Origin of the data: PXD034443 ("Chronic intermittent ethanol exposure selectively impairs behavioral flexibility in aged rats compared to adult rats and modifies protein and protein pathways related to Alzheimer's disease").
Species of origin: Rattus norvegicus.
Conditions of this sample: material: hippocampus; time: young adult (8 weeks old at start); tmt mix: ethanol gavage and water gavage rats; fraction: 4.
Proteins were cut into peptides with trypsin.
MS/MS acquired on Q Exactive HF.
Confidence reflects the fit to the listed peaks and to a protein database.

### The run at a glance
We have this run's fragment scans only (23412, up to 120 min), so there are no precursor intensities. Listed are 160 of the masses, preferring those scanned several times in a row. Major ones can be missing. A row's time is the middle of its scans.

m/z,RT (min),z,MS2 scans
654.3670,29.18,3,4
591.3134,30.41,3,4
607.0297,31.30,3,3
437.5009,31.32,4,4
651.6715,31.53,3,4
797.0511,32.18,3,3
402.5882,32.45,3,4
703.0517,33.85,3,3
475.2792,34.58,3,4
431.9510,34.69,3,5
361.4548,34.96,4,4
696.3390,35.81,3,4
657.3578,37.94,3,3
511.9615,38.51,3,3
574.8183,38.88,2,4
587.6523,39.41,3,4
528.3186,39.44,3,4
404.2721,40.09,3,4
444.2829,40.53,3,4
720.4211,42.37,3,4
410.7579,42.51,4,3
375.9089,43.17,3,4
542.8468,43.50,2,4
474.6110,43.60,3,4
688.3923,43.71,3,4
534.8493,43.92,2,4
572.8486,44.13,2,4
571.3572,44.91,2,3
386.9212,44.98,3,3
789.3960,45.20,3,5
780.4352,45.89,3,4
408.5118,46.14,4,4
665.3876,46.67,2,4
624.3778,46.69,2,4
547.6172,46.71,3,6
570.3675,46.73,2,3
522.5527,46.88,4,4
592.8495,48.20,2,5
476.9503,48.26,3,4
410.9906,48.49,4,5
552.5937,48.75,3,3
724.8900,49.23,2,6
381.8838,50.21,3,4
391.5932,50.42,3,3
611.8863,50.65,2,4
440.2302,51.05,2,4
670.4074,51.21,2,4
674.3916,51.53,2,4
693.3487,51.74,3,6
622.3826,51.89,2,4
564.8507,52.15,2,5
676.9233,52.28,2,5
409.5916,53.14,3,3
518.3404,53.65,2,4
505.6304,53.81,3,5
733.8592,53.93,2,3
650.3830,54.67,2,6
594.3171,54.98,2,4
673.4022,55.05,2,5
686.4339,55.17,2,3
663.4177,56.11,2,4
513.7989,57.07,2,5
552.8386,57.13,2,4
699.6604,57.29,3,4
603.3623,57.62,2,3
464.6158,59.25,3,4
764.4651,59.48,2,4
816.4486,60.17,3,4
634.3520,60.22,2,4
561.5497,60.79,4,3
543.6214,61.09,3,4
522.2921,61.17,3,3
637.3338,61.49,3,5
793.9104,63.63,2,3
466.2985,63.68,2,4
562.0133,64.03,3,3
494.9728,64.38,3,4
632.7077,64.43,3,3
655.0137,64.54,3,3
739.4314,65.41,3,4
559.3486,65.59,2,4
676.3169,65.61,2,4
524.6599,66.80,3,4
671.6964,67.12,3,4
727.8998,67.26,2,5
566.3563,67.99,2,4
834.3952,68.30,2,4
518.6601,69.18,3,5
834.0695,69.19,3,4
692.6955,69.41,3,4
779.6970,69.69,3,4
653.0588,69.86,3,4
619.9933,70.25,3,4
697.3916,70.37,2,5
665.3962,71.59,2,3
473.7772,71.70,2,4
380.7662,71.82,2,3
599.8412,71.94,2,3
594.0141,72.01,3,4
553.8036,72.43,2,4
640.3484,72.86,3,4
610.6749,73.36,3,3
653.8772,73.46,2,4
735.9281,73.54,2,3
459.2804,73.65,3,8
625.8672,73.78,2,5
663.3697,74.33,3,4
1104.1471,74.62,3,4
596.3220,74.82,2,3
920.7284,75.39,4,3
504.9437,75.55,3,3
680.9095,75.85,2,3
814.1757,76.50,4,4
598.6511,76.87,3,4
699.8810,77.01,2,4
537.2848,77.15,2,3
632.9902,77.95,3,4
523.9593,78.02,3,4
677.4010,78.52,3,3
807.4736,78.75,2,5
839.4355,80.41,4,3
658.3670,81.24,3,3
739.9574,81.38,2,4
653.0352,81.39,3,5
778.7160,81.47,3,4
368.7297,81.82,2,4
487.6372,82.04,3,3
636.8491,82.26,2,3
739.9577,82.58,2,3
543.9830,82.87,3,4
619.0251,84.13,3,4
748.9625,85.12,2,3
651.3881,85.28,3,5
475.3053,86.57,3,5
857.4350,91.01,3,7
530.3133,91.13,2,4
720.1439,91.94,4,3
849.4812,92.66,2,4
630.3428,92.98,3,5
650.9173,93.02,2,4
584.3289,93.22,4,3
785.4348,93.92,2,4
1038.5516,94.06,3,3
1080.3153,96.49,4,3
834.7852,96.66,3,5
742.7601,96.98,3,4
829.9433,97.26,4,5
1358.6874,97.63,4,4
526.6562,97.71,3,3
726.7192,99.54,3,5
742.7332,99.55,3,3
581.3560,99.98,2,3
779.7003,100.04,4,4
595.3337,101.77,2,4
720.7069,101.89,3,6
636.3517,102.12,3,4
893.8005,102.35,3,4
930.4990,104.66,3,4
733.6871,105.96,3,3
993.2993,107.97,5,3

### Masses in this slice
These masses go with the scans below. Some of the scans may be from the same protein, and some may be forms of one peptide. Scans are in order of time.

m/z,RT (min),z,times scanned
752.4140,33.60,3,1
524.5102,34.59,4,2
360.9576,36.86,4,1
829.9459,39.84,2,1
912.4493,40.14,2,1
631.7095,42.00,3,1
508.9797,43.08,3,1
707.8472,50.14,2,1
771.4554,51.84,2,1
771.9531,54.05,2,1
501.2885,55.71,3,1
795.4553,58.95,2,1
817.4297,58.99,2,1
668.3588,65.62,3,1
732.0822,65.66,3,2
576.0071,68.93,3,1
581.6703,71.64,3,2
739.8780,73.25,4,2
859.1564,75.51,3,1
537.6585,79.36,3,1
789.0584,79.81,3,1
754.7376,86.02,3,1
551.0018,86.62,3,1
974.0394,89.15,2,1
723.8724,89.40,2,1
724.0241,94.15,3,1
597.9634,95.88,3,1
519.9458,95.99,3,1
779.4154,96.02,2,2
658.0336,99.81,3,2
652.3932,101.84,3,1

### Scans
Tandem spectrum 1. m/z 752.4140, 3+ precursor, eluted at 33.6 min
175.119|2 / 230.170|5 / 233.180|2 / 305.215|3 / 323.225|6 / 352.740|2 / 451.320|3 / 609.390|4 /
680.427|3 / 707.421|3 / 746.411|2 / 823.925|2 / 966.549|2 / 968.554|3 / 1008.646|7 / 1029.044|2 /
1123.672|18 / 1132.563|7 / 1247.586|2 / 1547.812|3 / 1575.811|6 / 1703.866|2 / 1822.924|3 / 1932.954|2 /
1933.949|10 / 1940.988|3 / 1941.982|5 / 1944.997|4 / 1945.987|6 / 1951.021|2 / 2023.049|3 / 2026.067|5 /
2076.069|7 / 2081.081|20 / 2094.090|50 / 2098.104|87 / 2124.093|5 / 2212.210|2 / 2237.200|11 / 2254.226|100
Likeliest peptide: [+304.2071]-RK[+304.2071]DDYC[+57.0215]EAGTK[+304.2071], 0.90
Fragment assignments:
* 451.320 = y1
* 609.390 = y3
* 680.427 = y4
* 1132.563 = y7
* 1247.586 = y8
* 1008.646 = b3
* 1123.672 = b4
* 1575.811 = b7
* 823.925 = b8++
* 1703.866 = b9
* 1547.812 = a7
* 746.411 = p-H2O+++
* 305.215 = whole tag

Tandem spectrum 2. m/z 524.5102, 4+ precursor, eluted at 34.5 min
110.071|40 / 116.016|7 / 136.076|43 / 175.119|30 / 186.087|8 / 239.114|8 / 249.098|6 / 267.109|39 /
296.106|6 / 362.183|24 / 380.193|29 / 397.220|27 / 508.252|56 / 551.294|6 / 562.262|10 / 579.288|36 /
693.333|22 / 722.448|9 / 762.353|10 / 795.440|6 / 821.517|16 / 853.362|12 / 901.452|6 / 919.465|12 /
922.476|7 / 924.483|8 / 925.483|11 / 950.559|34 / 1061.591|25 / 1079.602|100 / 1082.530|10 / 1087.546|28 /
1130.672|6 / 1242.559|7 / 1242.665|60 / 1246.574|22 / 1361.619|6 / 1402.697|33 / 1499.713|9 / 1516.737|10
Likeliest peptide: HELQANC[+57.0215]YEEVK[+304.2071]DR, 0.99
Fragment assignments:
* 175.119 = y1
* 722.448 = y3
* 821.517 = y4
* 950.559 = y5
* 1079.602 = y6
* 1242.665 = y7
* 1402.697 = y8
* 1516.737 = y9
* 267.109 = b2
* 380.193 = b3
* 508.252 = b4
* 579.288 = b5
* 693.333 = b6
* 853.362 = b7
* 1061.591 = y6-H2O
* 1499.713 = y9-NH3
* 249.098 = b2-H2O
* 362.183 = b3-H2O
* 562.262 = b5-NH3
* 239.114 = a2
* 551.294 = a5
* 186.087 = int. AN
* 110.071 = imm(H)
* 136.076 = imm(Y)

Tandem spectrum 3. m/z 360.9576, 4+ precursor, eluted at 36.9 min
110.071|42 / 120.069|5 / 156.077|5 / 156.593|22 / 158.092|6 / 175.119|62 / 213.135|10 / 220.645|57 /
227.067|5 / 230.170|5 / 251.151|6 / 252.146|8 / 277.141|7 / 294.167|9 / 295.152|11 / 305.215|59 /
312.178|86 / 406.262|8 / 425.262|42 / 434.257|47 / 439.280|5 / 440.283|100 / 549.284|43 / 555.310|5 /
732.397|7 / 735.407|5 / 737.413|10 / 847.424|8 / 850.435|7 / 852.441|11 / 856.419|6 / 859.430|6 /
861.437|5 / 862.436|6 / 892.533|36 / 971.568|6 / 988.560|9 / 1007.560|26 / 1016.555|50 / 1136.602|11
Likeliest peptide: unknown

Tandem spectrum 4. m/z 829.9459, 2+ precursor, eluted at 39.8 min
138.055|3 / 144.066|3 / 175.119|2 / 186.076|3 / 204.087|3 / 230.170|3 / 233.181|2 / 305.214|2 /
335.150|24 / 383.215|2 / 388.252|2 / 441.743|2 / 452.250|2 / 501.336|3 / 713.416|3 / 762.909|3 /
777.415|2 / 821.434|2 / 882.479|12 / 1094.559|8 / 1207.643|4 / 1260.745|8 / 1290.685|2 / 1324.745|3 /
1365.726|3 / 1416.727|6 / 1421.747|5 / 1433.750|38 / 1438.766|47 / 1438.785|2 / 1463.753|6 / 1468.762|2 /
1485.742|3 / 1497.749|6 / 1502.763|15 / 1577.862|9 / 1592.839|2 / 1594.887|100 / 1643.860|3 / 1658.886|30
Likeliest peptide: [+304.2071]-M[+15.9949]LPDK[+304.2071]DC[+57.0215]R, 0.99
Fragment assignments:
* 175.119 = y1
* 335.150 = y2
* 882.479 = y4
* 441.743 = y4++
* 1094.559 = y6
* 1207.643 = y7
* 452.250 = b1
* 777.415 = b4
* 1324.745 = b6
* 501.336 = b2-CH4SO
* 713.416 = b4-CH4SO
* 1260.745 = b6-CH4SO
* 821.434 = p-NH3++
* 1658.886 = p
* 305.214 = whole tag

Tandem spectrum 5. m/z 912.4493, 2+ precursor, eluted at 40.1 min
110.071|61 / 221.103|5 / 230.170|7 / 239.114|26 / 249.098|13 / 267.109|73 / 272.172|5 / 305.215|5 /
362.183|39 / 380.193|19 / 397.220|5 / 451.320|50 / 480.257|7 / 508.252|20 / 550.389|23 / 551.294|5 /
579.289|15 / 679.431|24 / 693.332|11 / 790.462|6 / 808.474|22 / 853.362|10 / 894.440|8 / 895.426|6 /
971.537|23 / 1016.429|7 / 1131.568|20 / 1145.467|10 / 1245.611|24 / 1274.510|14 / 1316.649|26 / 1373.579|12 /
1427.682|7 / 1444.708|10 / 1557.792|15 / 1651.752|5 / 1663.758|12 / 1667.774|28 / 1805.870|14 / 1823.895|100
Against scan 2, the neutral mass is about 271.13 Da lighter. Recurring here: scan 2's b2, b3, b4, b5, b6 and b7. Moved by the same mass: that scan's y3 to 451.320 (y1 here), y4 to 550.389 (y2 here), y5 to 679.431 (y3 here), y6 to 808.474 (y4 here), y7 to 971.537 (y5 here).
Likeliest peptide: HELQANC[+57.0215]YEEVK[+304.2071], 0.99
Fragment assignments:
* 451.320 = y1
* 550.389 = y2
* 679.431 = y3
* 808.474 = y4
* 971.537 = y5
* 1131.568 = y6
* 1245.611 = y7
* 1316.649 = y8
* 1444.708 = y9
* 1557.792 = y10
* 267.109 = b2
* 380.193 = b3
* 508.252 = b4
* 579.289 = b5
* 693.332 = b6
* 853.362 = b7
* 1016.429 = b8
* 1145.467 = b9
* 1274.510 = b10
* 1373.579 = b11
* 790.462 = y4-H2O
* 1427.682 = y9-NH3
* 249.098 = b2-H2O
* 362.183 = b3-H2O
* 239.114 = a2
* 480.257 = a4
* 551.294 = a5
* 1823.895 = p
* 110.071 = imm(H)
* 305.215 = whole tag

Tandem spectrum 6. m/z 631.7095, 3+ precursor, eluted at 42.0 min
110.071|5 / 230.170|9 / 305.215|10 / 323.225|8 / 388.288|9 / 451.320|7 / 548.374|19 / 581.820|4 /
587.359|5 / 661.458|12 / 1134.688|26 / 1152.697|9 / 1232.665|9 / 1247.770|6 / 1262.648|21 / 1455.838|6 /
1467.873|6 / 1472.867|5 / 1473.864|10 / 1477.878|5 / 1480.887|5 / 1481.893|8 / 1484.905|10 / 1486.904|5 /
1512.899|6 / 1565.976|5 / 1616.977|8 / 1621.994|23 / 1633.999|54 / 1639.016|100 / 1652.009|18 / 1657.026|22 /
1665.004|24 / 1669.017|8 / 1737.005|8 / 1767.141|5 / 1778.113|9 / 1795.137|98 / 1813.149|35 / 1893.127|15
Likeliest peptide: [+304.2071]-RGS[+79.9663]K[+304.2071]DLPK[+304.2071], 0.85
Fragment assignments:
* 451.320 = y1
* 548.374 = y2
* 661.458 = y3
* 1232.665 = b5
* 587.359 = b3-H3PO4
* 1134.688 = b5-H3PO4
* 1247.770 = b6-H3PO4
* 305.215 = whole tag

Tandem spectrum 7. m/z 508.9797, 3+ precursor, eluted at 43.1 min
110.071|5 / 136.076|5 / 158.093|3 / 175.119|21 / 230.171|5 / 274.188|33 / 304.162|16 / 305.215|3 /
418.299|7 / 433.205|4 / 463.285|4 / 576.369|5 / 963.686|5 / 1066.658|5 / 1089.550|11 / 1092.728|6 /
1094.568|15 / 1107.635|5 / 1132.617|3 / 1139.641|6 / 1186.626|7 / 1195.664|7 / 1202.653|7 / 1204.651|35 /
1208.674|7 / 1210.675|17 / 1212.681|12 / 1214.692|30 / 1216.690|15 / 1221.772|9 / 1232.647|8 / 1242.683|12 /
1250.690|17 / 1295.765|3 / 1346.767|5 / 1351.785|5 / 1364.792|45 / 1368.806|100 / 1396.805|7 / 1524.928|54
Likeliest peptide: [+304.2071]-IIK[+304.2071]EEER, 0.80 or [+304.2071]-IK[+304.2071]ELEER, 0.10
Fragment assignments (best match):
* 175.119 = y1
* 304.162 = y2
* 433.205 = y3
* 1107.635 = y6
* 418.299 = b1
* 963.686 = b3
* 1092.728 = b4
* 1221.772 = b5
* 158.093 = y1-NH3
* 1524.928 = p
* 305.215 = whole tag

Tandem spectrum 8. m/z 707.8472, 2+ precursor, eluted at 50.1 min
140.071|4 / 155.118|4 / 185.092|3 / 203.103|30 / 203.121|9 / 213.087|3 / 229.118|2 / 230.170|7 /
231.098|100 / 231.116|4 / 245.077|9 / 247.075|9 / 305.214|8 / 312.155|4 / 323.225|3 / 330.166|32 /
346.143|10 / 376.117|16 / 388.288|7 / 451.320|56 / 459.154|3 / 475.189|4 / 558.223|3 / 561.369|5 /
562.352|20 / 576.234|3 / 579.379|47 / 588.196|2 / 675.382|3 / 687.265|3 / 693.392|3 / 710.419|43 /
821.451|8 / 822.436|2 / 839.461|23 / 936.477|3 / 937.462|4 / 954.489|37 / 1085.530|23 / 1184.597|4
Likeliest peptide: TEVMDEMQK[+304.2071], 0.99
Fragment assignments:
* 451.320 = y1
* 579.379 = y2
* 710.419 = y3
* 839.461 = y4
* 954.489 = y5
* 1085.530 = y6
* 1184.597 = y7
* 231.098 = b2
* 330.166 = b3
* 576.234 = b5
* 561.369 = y2-H2O
* 562.352 = y2-NH3
* 693.392 = y3-NH3
* 821.451 = y4-H2O
* 822.436 = y4-NH3
* 936.477 = y5-H2O
* 937.462 = y5-NH3
* 213.087 = b2-H2O
* 312.155 = b3-H2O
* 558.223 = b5-H2O
* 687.265 = b6-H2O
* 203.103 = a2
* 203.121 = int. VM-CO
* 229.118 = int. EV
* 231.116 = int. VM
* 245.077 = int. DE
* 247.075 = int. MD
* 346.143 = int. VMD
* 376.117 = int. MDE
* 475.189 = int. EVMD
* 305.214 = whole tag

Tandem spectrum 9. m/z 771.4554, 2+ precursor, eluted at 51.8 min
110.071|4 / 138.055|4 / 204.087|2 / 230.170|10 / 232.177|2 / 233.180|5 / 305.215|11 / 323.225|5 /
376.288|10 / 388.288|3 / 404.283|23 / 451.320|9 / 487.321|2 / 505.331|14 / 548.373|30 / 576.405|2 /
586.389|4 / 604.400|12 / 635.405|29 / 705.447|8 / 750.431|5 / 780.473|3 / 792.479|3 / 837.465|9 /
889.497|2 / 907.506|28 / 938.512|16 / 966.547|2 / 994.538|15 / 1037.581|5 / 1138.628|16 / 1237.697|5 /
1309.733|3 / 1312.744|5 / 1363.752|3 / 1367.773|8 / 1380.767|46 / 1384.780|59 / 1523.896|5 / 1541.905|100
Likeliest peptide: [+304.2071]-VTVTSDSPK[+304.2071], 0.99
Fragment assignments:
* 451.320 = y1
* 548.373 = y2
* 635.405 = y3
* 750.431 = y4
* 837.465 = y5
* 938.512 = y6
* 1037.581 = y7
* 1138.628 = y8
* 404.283 = b1
* 505.331 = b2
* 604.400 = b3
* 705.447 = b4
* 792.479 = b5
* 907.506 = b6
* 994.538 = b7
* 487.321 = b2-H2O
* 586.389 = b3-H2O
* 889.497 = b6-H2O
* 376.288 = a1
* 576.405 = a3
* 966.547 = a7
* 1541.905 = p
* 305.215 = whole tag

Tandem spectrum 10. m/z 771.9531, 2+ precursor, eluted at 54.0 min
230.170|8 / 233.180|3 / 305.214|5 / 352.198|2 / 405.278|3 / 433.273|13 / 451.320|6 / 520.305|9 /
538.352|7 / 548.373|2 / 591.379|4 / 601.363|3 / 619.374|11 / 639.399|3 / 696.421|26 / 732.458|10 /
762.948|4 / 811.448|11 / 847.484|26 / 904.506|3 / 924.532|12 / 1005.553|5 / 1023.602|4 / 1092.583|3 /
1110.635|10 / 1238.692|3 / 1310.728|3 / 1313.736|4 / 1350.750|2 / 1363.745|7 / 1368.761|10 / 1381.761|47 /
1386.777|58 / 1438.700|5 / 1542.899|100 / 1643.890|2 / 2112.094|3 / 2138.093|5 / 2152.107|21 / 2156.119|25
Likeliest peptide: [+304.2071]-QSVLDGTSK[+304.2071], 0.99
Fragment assignments:
* 451.320 = y1
* 538.352 = y2
* 639.399 = y3
* 696.421 = y4
* 811.448 = y5
* 924.532 = y6
* 1023.602 = y7
* 1110.635 = y8
* 433.273 = b1
* 520.305 = b2
* 619.374 = b3
* 732.458 = b4
* 847.484 = b5
* 904.506 = b6
* 1005.553 = b7
* 1092.583 = b8
* 601.363 = b3-H2O
* 405.278 = a1
* 591.379 = a3
* 762.948 = p-H2O++
* 1542.899 = p
* 305.214 = whole tag

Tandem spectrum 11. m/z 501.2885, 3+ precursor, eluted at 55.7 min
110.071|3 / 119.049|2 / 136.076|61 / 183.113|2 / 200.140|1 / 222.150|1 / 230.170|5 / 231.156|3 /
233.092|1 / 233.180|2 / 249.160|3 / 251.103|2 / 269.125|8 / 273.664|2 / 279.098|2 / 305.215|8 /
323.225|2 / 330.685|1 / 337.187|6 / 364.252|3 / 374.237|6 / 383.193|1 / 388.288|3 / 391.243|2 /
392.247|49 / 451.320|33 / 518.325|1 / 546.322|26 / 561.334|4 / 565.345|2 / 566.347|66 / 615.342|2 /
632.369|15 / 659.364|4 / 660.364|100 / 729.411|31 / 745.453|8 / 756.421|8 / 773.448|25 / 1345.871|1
Likeliest peptide: [+304.2071]-SPGNLYDK[+304.2071], 0.99
Fragment assignments:
* 451.320 = y1
* 566.347 = y2
* 729.411 = y3
* 392.247 = b1
* 546.322 = b3
* 660.364 = b4
* 773.448 = b5
* 756.421 = b5-NH3
* 364.252 = a1
* 518.325 = a3
* 632.369 = a4
* 745.453 = a5
* 251.103 = int. YD-CO
* 269.125 = int. PGN
* 279.098 = int. YD
* 136.076 = imm(Y)
* 305.215 = whole tag

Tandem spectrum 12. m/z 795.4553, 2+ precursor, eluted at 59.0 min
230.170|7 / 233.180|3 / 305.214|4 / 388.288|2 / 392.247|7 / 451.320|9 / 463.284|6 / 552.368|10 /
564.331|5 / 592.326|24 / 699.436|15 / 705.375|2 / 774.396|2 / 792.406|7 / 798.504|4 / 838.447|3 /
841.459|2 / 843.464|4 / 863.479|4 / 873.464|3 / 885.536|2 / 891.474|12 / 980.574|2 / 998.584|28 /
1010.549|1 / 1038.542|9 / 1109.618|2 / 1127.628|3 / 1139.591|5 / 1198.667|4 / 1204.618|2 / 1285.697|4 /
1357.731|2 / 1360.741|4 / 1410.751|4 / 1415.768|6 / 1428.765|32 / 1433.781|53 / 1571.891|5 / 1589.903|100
Likeliest peptide: [+304.2071]-SAEP[+15.9949]SVFTK[+304.2071], 0.90
Fragment assignments:
* 451.320 = y1
* 552.368 = y2
* 699.436 = y3
* 798.504 = y4
* 885.536 = y5
* 998.584 = y6
* 1127.628 = y7
* 1198.667 = y8
* 392.247 = b1
* 463.284 = b2
* 592.326 = b3
* 705.375 = b4
* 792.406 = b5
* 891.474 = b6
* 1038.542 = b7
* 1139.591 = b8
* 980.574 = y6-H2O
* 1109.618 = y7-H2O
* 774.396 = b5-H2O
* 873.464 = b6-H2O
* 564.331 = a3
* 863.479 = a6
* 1010.549 = a7
* 1589.903 = p
* 305.214 = whole tag

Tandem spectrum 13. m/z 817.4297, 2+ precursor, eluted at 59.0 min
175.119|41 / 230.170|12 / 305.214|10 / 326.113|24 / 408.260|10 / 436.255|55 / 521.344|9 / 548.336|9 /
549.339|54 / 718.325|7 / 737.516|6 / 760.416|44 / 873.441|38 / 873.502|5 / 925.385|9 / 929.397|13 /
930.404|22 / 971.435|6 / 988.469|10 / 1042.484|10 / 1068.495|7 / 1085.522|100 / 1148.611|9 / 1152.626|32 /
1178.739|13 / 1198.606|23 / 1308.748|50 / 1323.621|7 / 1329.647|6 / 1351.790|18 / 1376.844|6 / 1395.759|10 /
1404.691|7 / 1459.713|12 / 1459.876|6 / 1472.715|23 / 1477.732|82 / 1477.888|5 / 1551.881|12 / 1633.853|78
Likeliest peptide: [+304.2071]-MLPDK[+304.2071]DC[+47.9847]R, 0.90
Fragment assignments:
* 175.119 = y1
* 326.113 = y2
* 873.441 = y4
* 988.469 = y5
* 1085.522 = y6
* 1198.606 = y7
* 436.255 = b1
* 549.339 = b2
* 1308.748 = b6
* 971.435 = y5-NH3
* 1068.495 = y6-NH3
* 408.260 = a1
* 521.344 = a2
* 1633.853 = p
* 548.336 = int. DK[+304.2071]
* 760.416 = int. PDK[+304.2071]D
* 305.214 = whole tag

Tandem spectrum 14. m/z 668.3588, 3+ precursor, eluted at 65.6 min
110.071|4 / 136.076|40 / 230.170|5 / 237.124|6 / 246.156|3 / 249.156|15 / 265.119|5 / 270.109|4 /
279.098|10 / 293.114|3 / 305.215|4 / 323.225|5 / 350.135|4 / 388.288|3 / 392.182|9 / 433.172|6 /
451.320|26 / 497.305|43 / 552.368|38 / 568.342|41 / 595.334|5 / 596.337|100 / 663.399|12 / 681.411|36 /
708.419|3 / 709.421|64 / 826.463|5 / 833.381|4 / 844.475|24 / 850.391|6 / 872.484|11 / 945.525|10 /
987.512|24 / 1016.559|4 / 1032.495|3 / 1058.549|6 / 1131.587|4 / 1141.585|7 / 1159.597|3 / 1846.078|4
Likeliest peptide: unassigned

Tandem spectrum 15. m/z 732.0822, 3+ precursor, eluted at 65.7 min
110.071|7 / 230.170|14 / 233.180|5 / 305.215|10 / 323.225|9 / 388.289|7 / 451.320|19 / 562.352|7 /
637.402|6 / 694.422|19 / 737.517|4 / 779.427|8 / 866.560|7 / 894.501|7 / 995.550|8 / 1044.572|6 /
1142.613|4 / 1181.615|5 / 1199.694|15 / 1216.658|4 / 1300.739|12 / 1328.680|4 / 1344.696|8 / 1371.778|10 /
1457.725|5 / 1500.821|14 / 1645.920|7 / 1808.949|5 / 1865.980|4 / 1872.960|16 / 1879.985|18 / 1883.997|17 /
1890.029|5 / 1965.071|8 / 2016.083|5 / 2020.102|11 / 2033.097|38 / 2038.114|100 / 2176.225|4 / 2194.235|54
Likeliest peptide: [+304.2071]-K[+304.2071]EFGETAEGWK[+304.2071], 0.99
Fragment assignments:
* 451.320 = y1
* 637.402 = y2
* 694.422 = y3
* 894.501 = y5
* 995.550 = y6
* 1181.615 = y8
* 1328.680 = y9
* 1457.725 = y10
* 737.517 = b1
* 866.560 = b2
* 1199.694 = b5
* 1300.739 = b6
* 1371.778 = b7
* 1500.821 = b8
* 779.427 = b9++
* 2194.235 = p
* 305.215 = whole tag

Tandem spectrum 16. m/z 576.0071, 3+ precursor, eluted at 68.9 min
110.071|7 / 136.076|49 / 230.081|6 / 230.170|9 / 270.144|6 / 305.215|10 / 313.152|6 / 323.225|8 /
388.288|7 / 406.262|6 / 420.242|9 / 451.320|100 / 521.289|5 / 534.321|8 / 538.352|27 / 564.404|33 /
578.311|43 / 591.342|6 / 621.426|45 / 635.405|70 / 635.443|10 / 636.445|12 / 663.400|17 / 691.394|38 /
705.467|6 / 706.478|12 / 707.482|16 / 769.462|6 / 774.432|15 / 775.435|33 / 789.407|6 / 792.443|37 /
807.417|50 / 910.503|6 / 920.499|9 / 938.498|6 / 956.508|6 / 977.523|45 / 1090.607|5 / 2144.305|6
Likeliest peptide: [+304.2071]-TQGTDLGLPSK[+304.2071] isolated at M+1, 0.99
Fragment assignments:
* 451.320 = y1
* 538.352 = y2
* 635.405 = y3
* 406.262 = b1
* 534.321 = b2
* 591.342 = b3
* 807.417 = b5
* 920.499 = b6
* 977.523 = b7
* 1090.607 = b8
* 789.407 = b5-H2O
* 305.215 = whole tag

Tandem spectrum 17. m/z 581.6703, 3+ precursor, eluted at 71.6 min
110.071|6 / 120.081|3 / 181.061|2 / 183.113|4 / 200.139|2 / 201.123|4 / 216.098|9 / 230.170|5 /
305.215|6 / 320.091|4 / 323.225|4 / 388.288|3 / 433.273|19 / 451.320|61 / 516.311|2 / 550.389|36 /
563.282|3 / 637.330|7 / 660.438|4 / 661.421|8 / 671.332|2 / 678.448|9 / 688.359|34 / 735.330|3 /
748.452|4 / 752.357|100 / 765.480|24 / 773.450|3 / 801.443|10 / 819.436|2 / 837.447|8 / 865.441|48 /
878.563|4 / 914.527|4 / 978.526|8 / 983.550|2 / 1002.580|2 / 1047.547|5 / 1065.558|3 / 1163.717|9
Likeliest peptide: [+304.2071]-QM[+15.9949]GDILSQVK[+304.2071], 0.99
Fragment assignments:
* 451.320 = y1
* 550.389 = y2
* 678.448 = y3
* 765.480 = y4
* 878.563 = y5
* 433.273 = b1
* 637.330 = b3
* 752.357 = b4
* 865.441 = b5
* 978.526 = b6
* 1065.558 = b7
* 660.438 = y3-H2O
* 661.421 = y3-NH3
* 748.452 = y4-NH3
* 516.311 = b2-CH4SO
* 563.282 = b2-NH3
* 688.359 = b4-CH4SO
* 735.330 = b4-NH3
* 801.443 = b5-CH4SO
* 914.527 = b6-CH4SO
* 1047.547 = b7-H2O
* 837.447 = a5
* 183.113 = int. LS-H2O
* 201.123 = int. LS
* 216.098 = int. SQ
* 320.091 = int. M[+15.9949]GD
* 305.215 = whole tag

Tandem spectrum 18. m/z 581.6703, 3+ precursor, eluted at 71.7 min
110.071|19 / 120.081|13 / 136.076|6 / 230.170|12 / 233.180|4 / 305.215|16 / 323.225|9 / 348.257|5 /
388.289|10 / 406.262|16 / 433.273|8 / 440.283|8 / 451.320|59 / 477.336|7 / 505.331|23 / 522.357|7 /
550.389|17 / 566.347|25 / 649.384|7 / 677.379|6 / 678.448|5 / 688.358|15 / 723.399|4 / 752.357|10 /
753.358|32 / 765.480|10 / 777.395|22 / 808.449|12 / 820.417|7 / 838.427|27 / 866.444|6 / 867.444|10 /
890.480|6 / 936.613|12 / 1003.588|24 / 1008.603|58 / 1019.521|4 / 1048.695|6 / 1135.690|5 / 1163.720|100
Same precursor as scan 17 and at about the same time. Recurring here: that scan's b1, b4, y1, y2, y3 and y4.
Likeliest peptide: [+304.2071]-QM[+15.9949]GDILSQVK[+304.2071], 0.99
Fragment assignments:
* 451.320 = y1
* 550.389 = y2
* 678.448 = y3
* 765.480 = y4
* 433.273 = b1
* 752.357 = b4
* 688.358 = b4-CH4SO
* 305.215 = whole tag

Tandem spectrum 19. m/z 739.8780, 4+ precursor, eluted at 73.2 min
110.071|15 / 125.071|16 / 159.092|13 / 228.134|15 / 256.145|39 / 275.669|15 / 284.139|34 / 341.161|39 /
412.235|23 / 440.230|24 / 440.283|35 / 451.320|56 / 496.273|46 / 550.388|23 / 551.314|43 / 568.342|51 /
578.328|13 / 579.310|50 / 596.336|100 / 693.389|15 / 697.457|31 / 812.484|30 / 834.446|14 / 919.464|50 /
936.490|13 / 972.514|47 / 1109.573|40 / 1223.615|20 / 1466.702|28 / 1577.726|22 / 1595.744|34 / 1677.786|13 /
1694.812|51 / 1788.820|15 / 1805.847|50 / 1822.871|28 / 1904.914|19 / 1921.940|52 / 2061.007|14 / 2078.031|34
Likeliest peptide: [+304.2071]-QYPWGVVQVENENHC[+57.0215]DFVK[+304.2071], 0.99
Fragment assignments:
* 451.320 = y1
* 550.388 = y2
* 697.457 = y3
* 812.484 = y4
* 972.514 = y5
* 1109.573 = y6
* 1223.615 = y7
* 1466.702 = y9
* 1595.744 = y10
* 1694.812 = y11
* 1822.871 = y12
* 1921.940 = y13
* 2078.031 = y15
* 596.336 = b2
* 693.389 = b3
* 936.490 = b5
* 1577.726 = y10-H2O
* 1677.786 = y11-NH3
* 1805.847 = y12-NH3
* 1904.914 = y13-NH3
* 2061.007 = y15-NH3
* 578.328 = b2-H2O
* 579.310 = b2-NH3
* 919.464 = b5-NH3
* 568.342 = a2
* 228.134 = int. VQ
* 256.145 = int. PW-CO
* 284.139 = int. PW
* 341.161 = int. PWG
* 440.230 = int. PWGV
* 110.071 = imm(H)
* 159.092 = imm(W)

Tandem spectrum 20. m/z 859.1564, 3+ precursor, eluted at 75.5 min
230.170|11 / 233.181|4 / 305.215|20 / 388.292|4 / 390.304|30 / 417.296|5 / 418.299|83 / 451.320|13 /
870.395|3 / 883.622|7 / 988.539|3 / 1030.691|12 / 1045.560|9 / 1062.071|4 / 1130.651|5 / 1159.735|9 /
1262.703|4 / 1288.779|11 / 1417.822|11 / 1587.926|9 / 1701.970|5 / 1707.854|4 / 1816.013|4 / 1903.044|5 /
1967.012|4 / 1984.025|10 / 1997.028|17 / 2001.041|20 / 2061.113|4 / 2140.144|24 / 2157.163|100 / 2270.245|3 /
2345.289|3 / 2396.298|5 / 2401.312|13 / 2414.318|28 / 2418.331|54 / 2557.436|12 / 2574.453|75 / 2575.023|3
Likeliest peptide: [+304.2071]-IPGTSNNGLEEEFK[+304.2071]K[+304.2071], 0.99
Fragment assignments:
* 451.320 = y1
* 883.622 = y2
* 1030.691 = y3
* 1159.735 = y4
* 1288.779 = y5
* 1417.822 = y6
* 1587.926 = y8
* 1701.970 = y9
* 1816.013 = y10
* 1903.044 = y11
* 2061.113 = y13
* 418.299 = b1
* 988.539 = b7
* 1045.560 = b8
* 2140.144 = y14-H2O
* 390.304 = a1
* 305.215 = whole tag

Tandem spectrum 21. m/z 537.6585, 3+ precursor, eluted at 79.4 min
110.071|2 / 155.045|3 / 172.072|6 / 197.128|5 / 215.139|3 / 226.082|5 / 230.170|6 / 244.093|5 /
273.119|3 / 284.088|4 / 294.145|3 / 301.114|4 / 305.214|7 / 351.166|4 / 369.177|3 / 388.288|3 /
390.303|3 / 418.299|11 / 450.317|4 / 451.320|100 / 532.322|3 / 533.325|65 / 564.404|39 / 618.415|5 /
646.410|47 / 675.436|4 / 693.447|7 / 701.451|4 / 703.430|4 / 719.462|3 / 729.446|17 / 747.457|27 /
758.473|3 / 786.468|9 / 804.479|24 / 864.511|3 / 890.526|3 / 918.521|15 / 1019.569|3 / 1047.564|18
Likeliest peptide: [+304.2071]-LDLTGNEIK[+304.2071], 0.99
Fragment assignments:
* 451.320 = y1
* 564.404 = y2
* 693.447 = y3
* 864.511 = y5
* 418.299 = b1
* 533.325 = b2
* 646.410 = b3
* 747.457 = b4
* 804.479 = b5
* 918.521 = b6
* 1047.564 = b7
* 675.436 = y3-H2O
* 729.446 = b4-H2O
* 786.468 = b5-H2O
* 390.303 = a1
* 618.415 = a3
* 719.462 = a4
* 890.526 = a6
* 1019.569 = a7
* 172.072 = int. GN
* 197.128 = int. LT-H2O
* 215.139 = int. LT
* 226.082 = int. NE-H2O
* 244.093 = int. NE
* 273.119 = int. TGN
* 301.114 = int. GNE
* 305.214 = whole tag

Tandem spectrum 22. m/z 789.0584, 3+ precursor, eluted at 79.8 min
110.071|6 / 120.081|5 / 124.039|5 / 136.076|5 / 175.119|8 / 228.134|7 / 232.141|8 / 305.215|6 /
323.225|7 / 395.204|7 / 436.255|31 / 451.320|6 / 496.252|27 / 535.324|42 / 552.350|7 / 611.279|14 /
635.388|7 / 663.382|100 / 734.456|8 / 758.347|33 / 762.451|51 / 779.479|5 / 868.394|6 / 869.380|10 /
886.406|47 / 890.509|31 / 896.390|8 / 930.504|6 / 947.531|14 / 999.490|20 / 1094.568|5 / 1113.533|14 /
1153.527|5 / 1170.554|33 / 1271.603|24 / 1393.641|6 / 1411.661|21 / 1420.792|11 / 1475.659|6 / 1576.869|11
Likeliest peptide: [+304.2071]-MVQVQGM[+15.9949]TGNIQFDTYGR, 0.99
Fragment assignments:
* 175.119 = y1
* 232.141 = y2
* 395.204 = y3
* 496.252 = y4
* 611.279 = y5
* 758.347 = y6
* 886.406 = y7
* 999.490 = y8
* 1113.533 = y9
* 1170.554 = y10
* 1271.603 = y11
* 1475.659 = y13
* 436.255 = b1
* 535.324 = b2
* 663.382 = b3
* 762.451 = b4
* 890.509 = b5
* 947.531 = b6
* 1094.568 = b7
* 868.394 = y7-H2O
* 869.380 = y7-NH3
* 1153.527 = y10-NH3
* 1411.661 = y13-CH4SO
* 930.504 = b6-NH3
* 635.388 = a3
* 734.456 = a4
* 228.134 = int. VQ
* 120.081 = imm(F)
* 136.076 = imm(Y)
* 305.215 = whole tag

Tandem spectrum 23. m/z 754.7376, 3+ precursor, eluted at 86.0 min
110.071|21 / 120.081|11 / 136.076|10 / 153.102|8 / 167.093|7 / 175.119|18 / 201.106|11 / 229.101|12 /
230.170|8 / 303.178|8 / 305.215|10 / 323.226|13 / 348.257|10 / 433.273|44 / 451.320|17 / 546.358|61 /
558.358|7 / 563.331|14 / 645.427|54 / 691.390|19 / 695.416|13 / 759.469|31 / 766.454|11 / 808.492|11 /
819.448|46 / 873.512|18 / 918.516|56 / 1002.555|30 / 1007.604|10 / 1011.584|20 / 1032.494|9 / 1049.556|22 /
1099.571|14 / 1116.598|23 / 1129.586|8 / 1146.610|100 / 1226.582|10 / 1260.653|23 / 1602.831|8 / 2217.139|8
Likeliest peptide: [+304.2071]-QIVNNENPMVQQFIQR, 0.99
Fragment assignments:
* 175.119 = y1
* 303.178 = y2
* 563.331 = y4
* 691.390 = y5
* 819.448 = y6
* 918.516 = y7
* 1049.556 = y8
* 1146.610 = y9
* 1260.653 = y10
* 433.273 = b1
* 546.358 = b2
* 645.427 = b3
* 759.469 = b4
* 873.512 = b5
* 1002.555 = b6
* 1116.598 = b7
* 1129.586 = y9-NH3
* 1099.571 = b7-NH3
* 201.106 = int. PM-CO
* 229.101 = int. PM
* 120.081 = imm(F)
* 305.215 = whole tag

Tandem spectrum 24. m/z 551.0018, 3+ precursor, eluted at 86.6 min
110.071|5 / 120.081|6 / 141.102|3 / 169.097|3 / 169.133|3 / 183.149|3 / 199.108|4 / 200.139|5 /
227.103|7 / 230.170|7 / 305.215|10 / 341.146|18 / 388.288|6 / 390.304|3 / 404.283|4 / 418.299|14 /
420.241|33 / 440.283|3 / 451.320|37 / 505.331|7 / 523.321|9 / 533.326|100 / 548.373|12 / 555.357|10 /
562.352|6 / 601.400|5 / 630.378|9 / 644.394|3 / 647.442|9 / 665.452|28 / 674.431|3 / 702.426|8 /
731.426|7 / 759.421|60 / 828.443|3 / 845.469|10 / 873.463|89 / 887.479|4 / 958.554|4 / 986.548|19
Likeliest peptide: [+304.2071]-DLPENLLTK[+304.2071], 0.99
Fragment assignments:
* 451.320 = y1
* 665.452 = y3
* 420.241 = b1
* 533.326 = b2
* 630.378 = b3
* 759.421 = b4
* 873.463 = b5
* 986.548 = b6
* 647.442 = y3-H2O
* 505.331 = a2
* 731.426 = a4
* 845.469 = a5
* 958.554 = a6
* 199.108 = int. PE-CO
* 227.103 = int. PE
* 341.146 = int. PEN
* 305.215 = whole tag

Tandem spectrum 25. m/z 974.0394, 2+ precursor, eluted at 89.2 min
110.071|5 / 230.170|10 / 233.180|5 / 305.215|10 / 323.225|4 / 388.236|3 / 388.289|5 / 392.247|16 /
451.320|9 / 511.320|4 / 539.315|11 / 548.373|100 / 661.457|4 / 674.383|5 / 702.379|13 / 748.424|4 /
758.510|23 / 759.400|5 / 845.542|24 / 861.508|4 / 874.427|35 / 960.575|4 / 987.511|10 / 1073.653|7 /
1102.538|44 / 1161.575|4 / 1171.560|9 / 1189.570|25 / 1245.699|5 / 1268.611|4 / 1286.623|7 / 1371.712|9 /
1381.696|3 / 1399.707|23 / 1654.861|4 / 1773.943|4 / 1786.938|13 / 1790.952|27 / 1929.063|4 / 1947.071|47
Likeliest peptide: [+304.2071]-SFYGDLDSPLPK[+304.2071], 0.99
Fragment assignments:
* 451.320 = y1
* 548.373 = y2
* 661.457 = y3
* 758.510 = y4
* 845.542 = y5
* 960.575 = y6
* 1073.653 = y7
* 1245.699 = y9
* 392.247 = b1
* 539.315 = b2
* 702.379 = b3
* 759.400 = b4
* 874.427 = b5
* 987.511 = b6
* 1102.538 = b7
* 1189.570 = b8
* 1286.623 = b9
* 1399.707 = b10
* 1171.560 = b8-H2O
* 1268.611 = b9-H2O
* 1381.696 = b10-H2O
* 511.320 = a2
* 674.383 = a3
* 1161.575 = a8
* 1371.712 = a10
* 1947.071 = p
* 305.215 = whole tag

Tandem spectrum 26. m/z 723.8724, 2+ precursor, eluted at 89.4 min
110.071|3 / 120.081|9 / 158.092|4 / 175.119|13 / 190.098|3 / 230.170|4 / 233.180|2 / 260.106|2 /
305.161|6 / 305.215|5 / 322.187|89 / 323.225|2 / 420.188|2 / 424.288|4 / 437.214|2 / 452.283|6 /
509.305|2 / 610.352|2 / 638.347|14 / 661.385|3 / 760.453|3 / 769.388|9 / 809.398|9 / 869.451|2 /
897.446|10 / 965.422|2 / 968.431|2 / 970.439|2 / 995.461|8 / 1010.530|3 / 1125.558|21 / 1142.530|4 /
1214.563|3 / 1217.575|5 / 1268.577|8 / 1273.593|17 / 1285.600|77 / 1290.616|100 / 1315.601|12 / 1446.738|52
Likeliest peptide: [+304.2071]-FGEMQLDFR, 0.99
Fragment assignments:
* 175.119 = y1
* 322.187 = y2
* 437.214 = y3
* 809.398 = y6
* 995.461 = y8
* 452.283 = b1
* 509.305 = b2
* 638.347 = b3
* 769.388 = b4
* 897.446 = b5
* 1010.530 = b6
* 1125.558 = b7
* 158.092 = y1-NH3
* 305.161 = y2-NH3
* 420.188 = y3-NH3
* 424.288 = a1
* 610.352 = a3
* 869.451 = a5
* 1446.738 = p
* 260.106 = int. MQ
* 120.081 = imm(F)
* 305.215 = whole tag

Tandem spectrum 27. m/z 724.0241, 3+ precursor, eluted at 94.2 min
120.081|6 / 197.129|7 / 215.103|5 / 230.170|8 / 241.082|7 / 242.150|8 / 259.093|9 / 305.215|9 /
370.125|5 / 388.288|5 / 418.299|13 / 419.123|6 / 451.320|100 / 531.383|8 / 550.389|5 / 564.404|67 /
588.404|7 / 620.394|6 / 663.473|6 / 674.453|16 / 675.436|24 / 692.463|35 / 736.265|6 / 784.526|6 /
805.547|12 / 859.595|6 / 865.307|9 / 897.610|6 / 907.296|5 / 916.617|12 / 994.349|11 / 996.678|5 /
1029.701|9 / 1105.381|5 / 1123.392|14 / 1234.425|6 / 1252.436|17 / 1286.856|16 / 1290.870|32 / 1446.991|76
Likeliest peptide: VDMTC[+57.0215]EEEEELLQLK[+304.2071], 0.99
Fragment assignments:
* 451.320 = y1
* 564.404 = y2
* 692.463 = y3
* 805.547 = y4
* 215.103 = b2
* 736.265 = b6
* 865.307 = b7
* 994.349 = b8
* 1123.392 = b9
* 1252.436 = b10
* 674.453 = y3-H2O
* 675.436 = y3-NH3
* 1105.381 = b9-H2O
* 1234.425 = b10-H2O
* 241.082 = int. EE-H2O
* 242.150 = int. LQ
* 259.093 = int. EE
* 419.123 = int. C[+57.0215]EE
* 305.215 = whole tag

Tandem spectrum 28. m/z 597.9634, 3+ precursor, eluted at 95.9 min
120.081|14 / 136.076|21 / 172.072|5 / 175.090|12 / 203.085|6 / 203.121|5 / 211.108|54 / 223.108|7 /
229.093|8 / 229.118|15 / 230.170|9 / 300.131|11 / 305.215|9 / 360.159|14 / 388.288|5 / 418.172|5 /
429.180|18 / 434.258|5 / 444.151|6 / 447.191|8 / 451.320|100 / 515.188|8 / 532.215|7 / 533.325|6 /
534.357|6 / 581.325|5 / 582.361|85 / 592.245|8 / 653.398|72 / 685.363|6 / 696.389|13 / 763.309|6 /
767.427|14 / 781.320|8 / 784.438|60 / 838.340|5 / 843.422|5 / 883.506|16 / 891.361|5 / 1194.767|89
Likeliest peptide: [+42.0106]-SVMSYNGGAVMAMK[+304.2071], 0.99
Fragment assignments:
* 451.320 = y1
* 582.361 = y2
* 653.398 = y3
* 784.438 = y4
* 883.506 = y5
* 229.118 = b2
* 360.159 = b3
* 447.191 = b4
* 781.320 = b7
* 838.340 = b8
* 211.108 = b2-H2O
* 429.180 = b4-H2O
* 592.245 = b5-H2O
* 763.309 = b7-H2O
* 891.361 = b9-H2O
* 172.072 = int. NG
* 175.090 = int. MA-CO
* 203.085 = int. MA
* 229.093 = int. NGG
* 300.131 = int. NGGA
* 136.076 = imm(Y)
* 305.215 = whole tag

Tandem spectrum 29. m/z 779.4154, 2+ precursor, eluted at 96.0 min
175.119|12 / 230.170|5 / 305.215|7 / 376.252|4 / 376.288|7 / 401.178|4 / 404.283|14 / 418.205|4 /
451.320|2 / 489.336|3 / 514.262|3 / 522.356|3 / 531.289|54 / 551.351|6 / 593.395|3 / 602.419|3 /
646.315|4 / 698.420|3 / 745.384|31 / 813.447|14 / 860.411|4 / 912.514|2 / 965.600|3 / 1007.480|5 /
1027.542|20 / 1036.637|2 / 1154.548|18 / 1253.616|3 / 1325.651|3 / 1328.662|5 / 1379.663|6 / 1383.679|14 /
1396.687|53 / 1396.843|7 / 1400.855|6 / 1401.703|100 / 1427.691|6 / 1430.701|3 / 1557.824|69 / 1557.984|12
Likeliest peptide: [+304.2071]-VFFDVDIGGER, 0.99
Fragment assignments:
* 175.119 = y1
* 418.205 = y4
* 531.289 = y5
* 646.315 = y6
* 745.384 = y7
* 860.411 = y8
* 1007.480 = y9
* 1154.548 = y10
* 404.283 = b1
* 551.351 = b2
* 698.420 = b3
* 813.447 = b4
* 912.514 = b5
* 1027.542 = b6
* 401.178 = y4-NH3
* 514.262 = y5-NH3
* 376.288 = a1
* 1557.824 = p
* 305.215 = whole tag

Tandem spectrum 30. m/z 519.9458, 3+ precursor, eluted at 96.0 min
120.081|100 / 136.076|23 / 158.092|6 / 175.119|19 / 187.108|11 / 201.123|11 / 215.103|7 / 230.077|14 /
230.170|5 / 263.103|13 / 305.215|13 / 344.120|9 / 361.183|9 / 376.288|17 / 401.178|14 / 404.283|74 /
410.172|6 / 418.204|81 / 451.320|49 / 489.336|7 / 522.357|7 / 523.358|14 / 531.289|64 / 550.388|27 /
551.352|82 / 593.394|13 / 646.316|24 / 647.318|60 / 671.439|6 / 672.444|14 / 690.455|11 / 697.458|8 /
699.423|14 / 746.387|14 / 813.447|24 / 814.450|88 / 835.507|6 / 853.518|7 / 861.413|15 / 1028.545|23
Same neutral mass as scan 29, at another charge and at about the same time. Recurring here: that scan's b1, b2, b4, y1, y4, y5 and y6.
Likeliest peptide: [+304.2071]-VFFDVDIGGER, 0.99
Fragment assignments:
* 175.119 = y1
* 361.183 = y3
* 418.204 = y4
* 531.289 = y5
* 646.316 = y6
* 404.283 = b1
* 551.352 = b2
* 813.447 = b4
* 158.092 = y1-NH3
* 401.178 = y4-NH3
* 376.288 = a1
* 523.358 = a2
* 187.108 = int. DV-CO
* 215.103 = int. DV
* 263.103 = int. FD
* 410.172 = int. FFD
* 120.081 = imm(F)
* 305.215 = whole tag

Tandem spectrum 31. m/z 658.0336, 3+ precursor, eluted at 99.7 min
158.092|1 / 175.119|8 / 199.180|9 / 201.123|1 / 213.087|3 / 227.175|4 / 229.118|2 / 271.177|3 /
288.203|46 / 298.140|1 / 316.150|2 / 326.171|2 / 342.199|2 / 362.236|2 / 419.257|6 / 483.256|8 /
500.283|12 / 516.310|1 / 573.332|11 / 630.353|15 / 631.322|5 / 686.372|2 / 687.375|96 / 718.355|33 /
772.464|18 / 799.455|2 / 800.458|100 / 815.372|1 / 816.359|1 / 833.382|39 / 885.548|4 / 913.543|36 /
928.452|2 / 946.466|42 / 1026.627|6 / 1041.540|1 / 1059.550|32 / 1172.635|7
Likeliest peptide: [+304.2071]-GGPGGGLIIIDSMPDIR, 0.99
Fragment assignments:
* 175.119 = y1
* 288.203 = y2
* 500.283 = y4
* 631.322 = y5
* 718.355 = y6
* 833.382 = y7
* 946.466 = y8
* 1059.550 = y9
* 1172.635 = y10
* 362.236 = b1
* 419.257 = b2
* 516.310 = b3
* 573.332 = b4
* 630.353 = b5
* 687.375 = b6
* 800.458 = b7
* 913.543 = b8
* 1026.627 = b9
* 158.092 = y1-NH3
* 271.177 = y2-NH3
* 483.256 = y4-NH3
* 815.372 = y7-H2O
* 816.359 = y7-NH3
* 928.452 = y8-H2O
* 1041.540 = y9-H2O
* 772.464 = a7
* 885.548 = a8
* 199.180 = int. LI-CO
* 201.123 = int. ID-CO
* 213.087 = int. PD
* 227.175 = int. LI
* 229.118 = int. ID
* 298.140 = int. IDS-H2O
* 316.150 = int. IDS
* 326.171 = int. PDI

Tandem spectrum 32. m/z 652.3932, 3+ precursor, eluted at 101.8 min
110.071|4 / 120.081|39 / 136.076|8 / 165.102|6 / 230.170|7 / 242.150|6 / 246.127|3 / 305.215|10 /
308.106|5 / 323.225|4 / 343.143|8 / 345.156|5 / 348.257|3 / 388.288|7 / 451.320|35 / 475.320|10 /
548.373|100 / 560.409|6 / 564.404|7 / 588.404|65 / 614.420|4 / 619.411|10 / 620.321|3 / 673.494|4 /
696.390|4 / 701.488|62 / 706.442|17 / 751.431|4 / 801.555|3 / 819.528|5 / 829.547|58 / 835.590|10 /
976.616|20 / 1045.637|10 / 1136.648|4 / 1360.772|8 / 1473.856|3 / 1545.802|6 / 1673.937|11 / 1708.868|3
Likeliest peptide: [+304.2071]-IGLIQFC[+57.0215]LSAPK[+304.2071], 0.99
Fragment assignments:
* 451.320 = y1
* 548.373 = y2
* 619.411 = y3
* 706.442 = y4
* 819.528 = y5
* 475.320 = b2
* 588.404 = b3
* 701.488 = b4
* 829.547 = b5
* 976.616 = b6
* 1136.648 = b7
* 560.409 = a3
* 673.494 = a4
* 801.555 = a5
* 242.150 = int. IQ
* 308.106 = int. FC[+57.0215]
* 120.081 = imm(F)
* 305.215 = whole tag

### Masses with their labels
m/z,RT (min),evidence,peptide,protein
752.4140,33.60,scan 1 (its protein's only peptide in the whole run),[+304.2071]-RK[+304.2071]DDYC[+57.0215]EAGTK[+304.2071],Flrt2 (rests on one peptide)
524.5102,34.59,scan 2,HELQANC[+57.0215]YEEVK[+304.2071]DR,Cfl1
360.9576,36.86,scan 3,no label,-
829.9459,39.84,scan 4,[+304.2071]-M[+15.9949]LPDK[+304.2071]DC[+57.0215]R,Cfl1
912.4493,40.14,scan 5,HELQANC[+57.0215]YEEVK[+304.2071],Cfl1
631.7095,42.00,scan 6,[+304.2071]-RGS[+79.9663]K[+304.2071]DLPK[+304.2071],Mtcl3
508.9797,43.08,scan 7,[+304.2071]-IIK[+304.2071]EEER (uncertain),"Retinol dehydrogenase 13 (A0A8I6AG15), if the peptide is right"
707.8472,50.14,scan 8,TEVMDEMQK[+304.2071],Sik3
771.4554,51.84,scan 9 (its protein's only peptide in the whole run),[+304.2071]-VTVTSDSPK[+304.2071],Slc37a4 (rests on one peptide)
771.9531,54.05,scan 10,[+304.2071]-QSVLDGTSK[+304.2071],Unc13a (or a close relative)
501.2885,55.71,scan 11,[+304.2071]-SPGNLYDK[+304.2071],Stt3b
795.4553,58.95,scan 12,[+304.2071]-SAEP[+15.9949]SVFTK[+304.2071],Gria3
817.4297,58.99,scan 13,[+304.2071]-MLPDK[+304.2071]DC[+47.9847]R,Cfl1
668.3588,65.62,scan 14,no label,-
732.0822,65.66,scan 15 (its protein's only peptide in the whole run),[+304.2071]-K[+304.2071]EFGETAEGWK[+304.2071],Nucb1 (rests on one peptide)
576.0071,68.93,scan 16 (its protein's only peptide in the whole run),[+304.2071]-TQGTDLGLPSK[+304.2071] isolated at M+1,Fgd4 (rests on one peptide)
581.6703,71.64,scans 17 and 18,[+304.2071]-QM[+15.9949]GDILSQVK[+304.2071],Unc13a
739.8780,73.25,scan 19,[+304.2071]-QYPWGVVQVENENHC[+57.0215]DFVK[+304.2071],Septin8 (or a close relative)
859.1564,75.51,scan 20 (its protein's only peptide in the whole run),[+304.2071]-IPGTSNNGLEEEFK[+304.2071]K[+304.2071],Ptpra (rests on one peptide)
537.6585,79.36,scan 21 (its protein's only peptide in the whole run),[+304.2071]-LDLTGNEIK[+304.2071],Lrrtm2 (rests on one peptide)
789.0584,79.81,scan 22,[+304.2071]-MVQVQGM[+15.9949]TGNIQFDTYGR,Gria3
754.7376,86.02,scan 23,[+304.2071]-QIVNNENPMVQQFIQR,Gria3
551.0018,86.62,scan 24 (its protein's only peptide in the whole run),[+304.2071]-DLPENLLTK[+304.2071],Ralbp1 (rests on one peptide)
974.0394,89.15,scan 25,[+304.2071]-SFYGDLDSPLPK[+304.2071],Mtcl3
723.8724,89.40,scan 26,[+304.2071]-FGEMQLDFR,Stt3b
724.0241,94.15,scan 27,VDMTC[+57.0215]EEEEELLQLK[+304.2071],Fkbp8
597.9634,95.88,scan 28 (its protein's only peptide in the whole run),[+42.0106]-SVMSYNGGAVMAMK[+304.2071],Psmb3 (rests on one peptide)
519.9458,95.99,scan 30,[+304.2071]-VFFDVDIGGER,Ppid
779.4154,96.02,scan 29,[+304.2071]-VFFDVDIGGER,Ppid
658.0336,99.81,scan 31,[+304.2071]-GGPGGGLIIIDSMPDIR,Unc13a
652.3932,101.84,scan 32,[+304.2071]-IGLIQFC[+57.0215]LSAPK[+304.2071],Cct4

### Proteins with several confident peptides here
- Scans 2, 4, 5 and 13: 3 peptides of Cofilin-1 (Cfl1, P45592). These scans cover residues 74-81 and 133-146 of its 166 residues.
- Scans 6 and 25: 2 peptides of MTCL family member 3 (Mtcl3, A0ABK0L8H3). These scans cover residues 498-505 and 559-570 of its 974 residues.
- Scans 10, 17, 18 and 31: 3 peptides of Protein unc-13 homolog A (Unc13a, Q62768). These scans cover residues 492-508, 678-686 and 1331-1340 of its 1735 residues. 1 of the peptides could also come from a close relative.
- Scans 11 and 26: 2 peptides of dolichyl-diphosphooligosaccharide--protein glycotransferase (Stt3b, A0ABK0L9F4). These scans cover residues 504-511 and 723-731 of its 859 residues.
- Scans 12, 22 and 23: 3 peptides of Glutamate receptor 3 (Gria3, P19492). These scans cover residues 265-280, 354-371 and 702-710 of its 888 residues.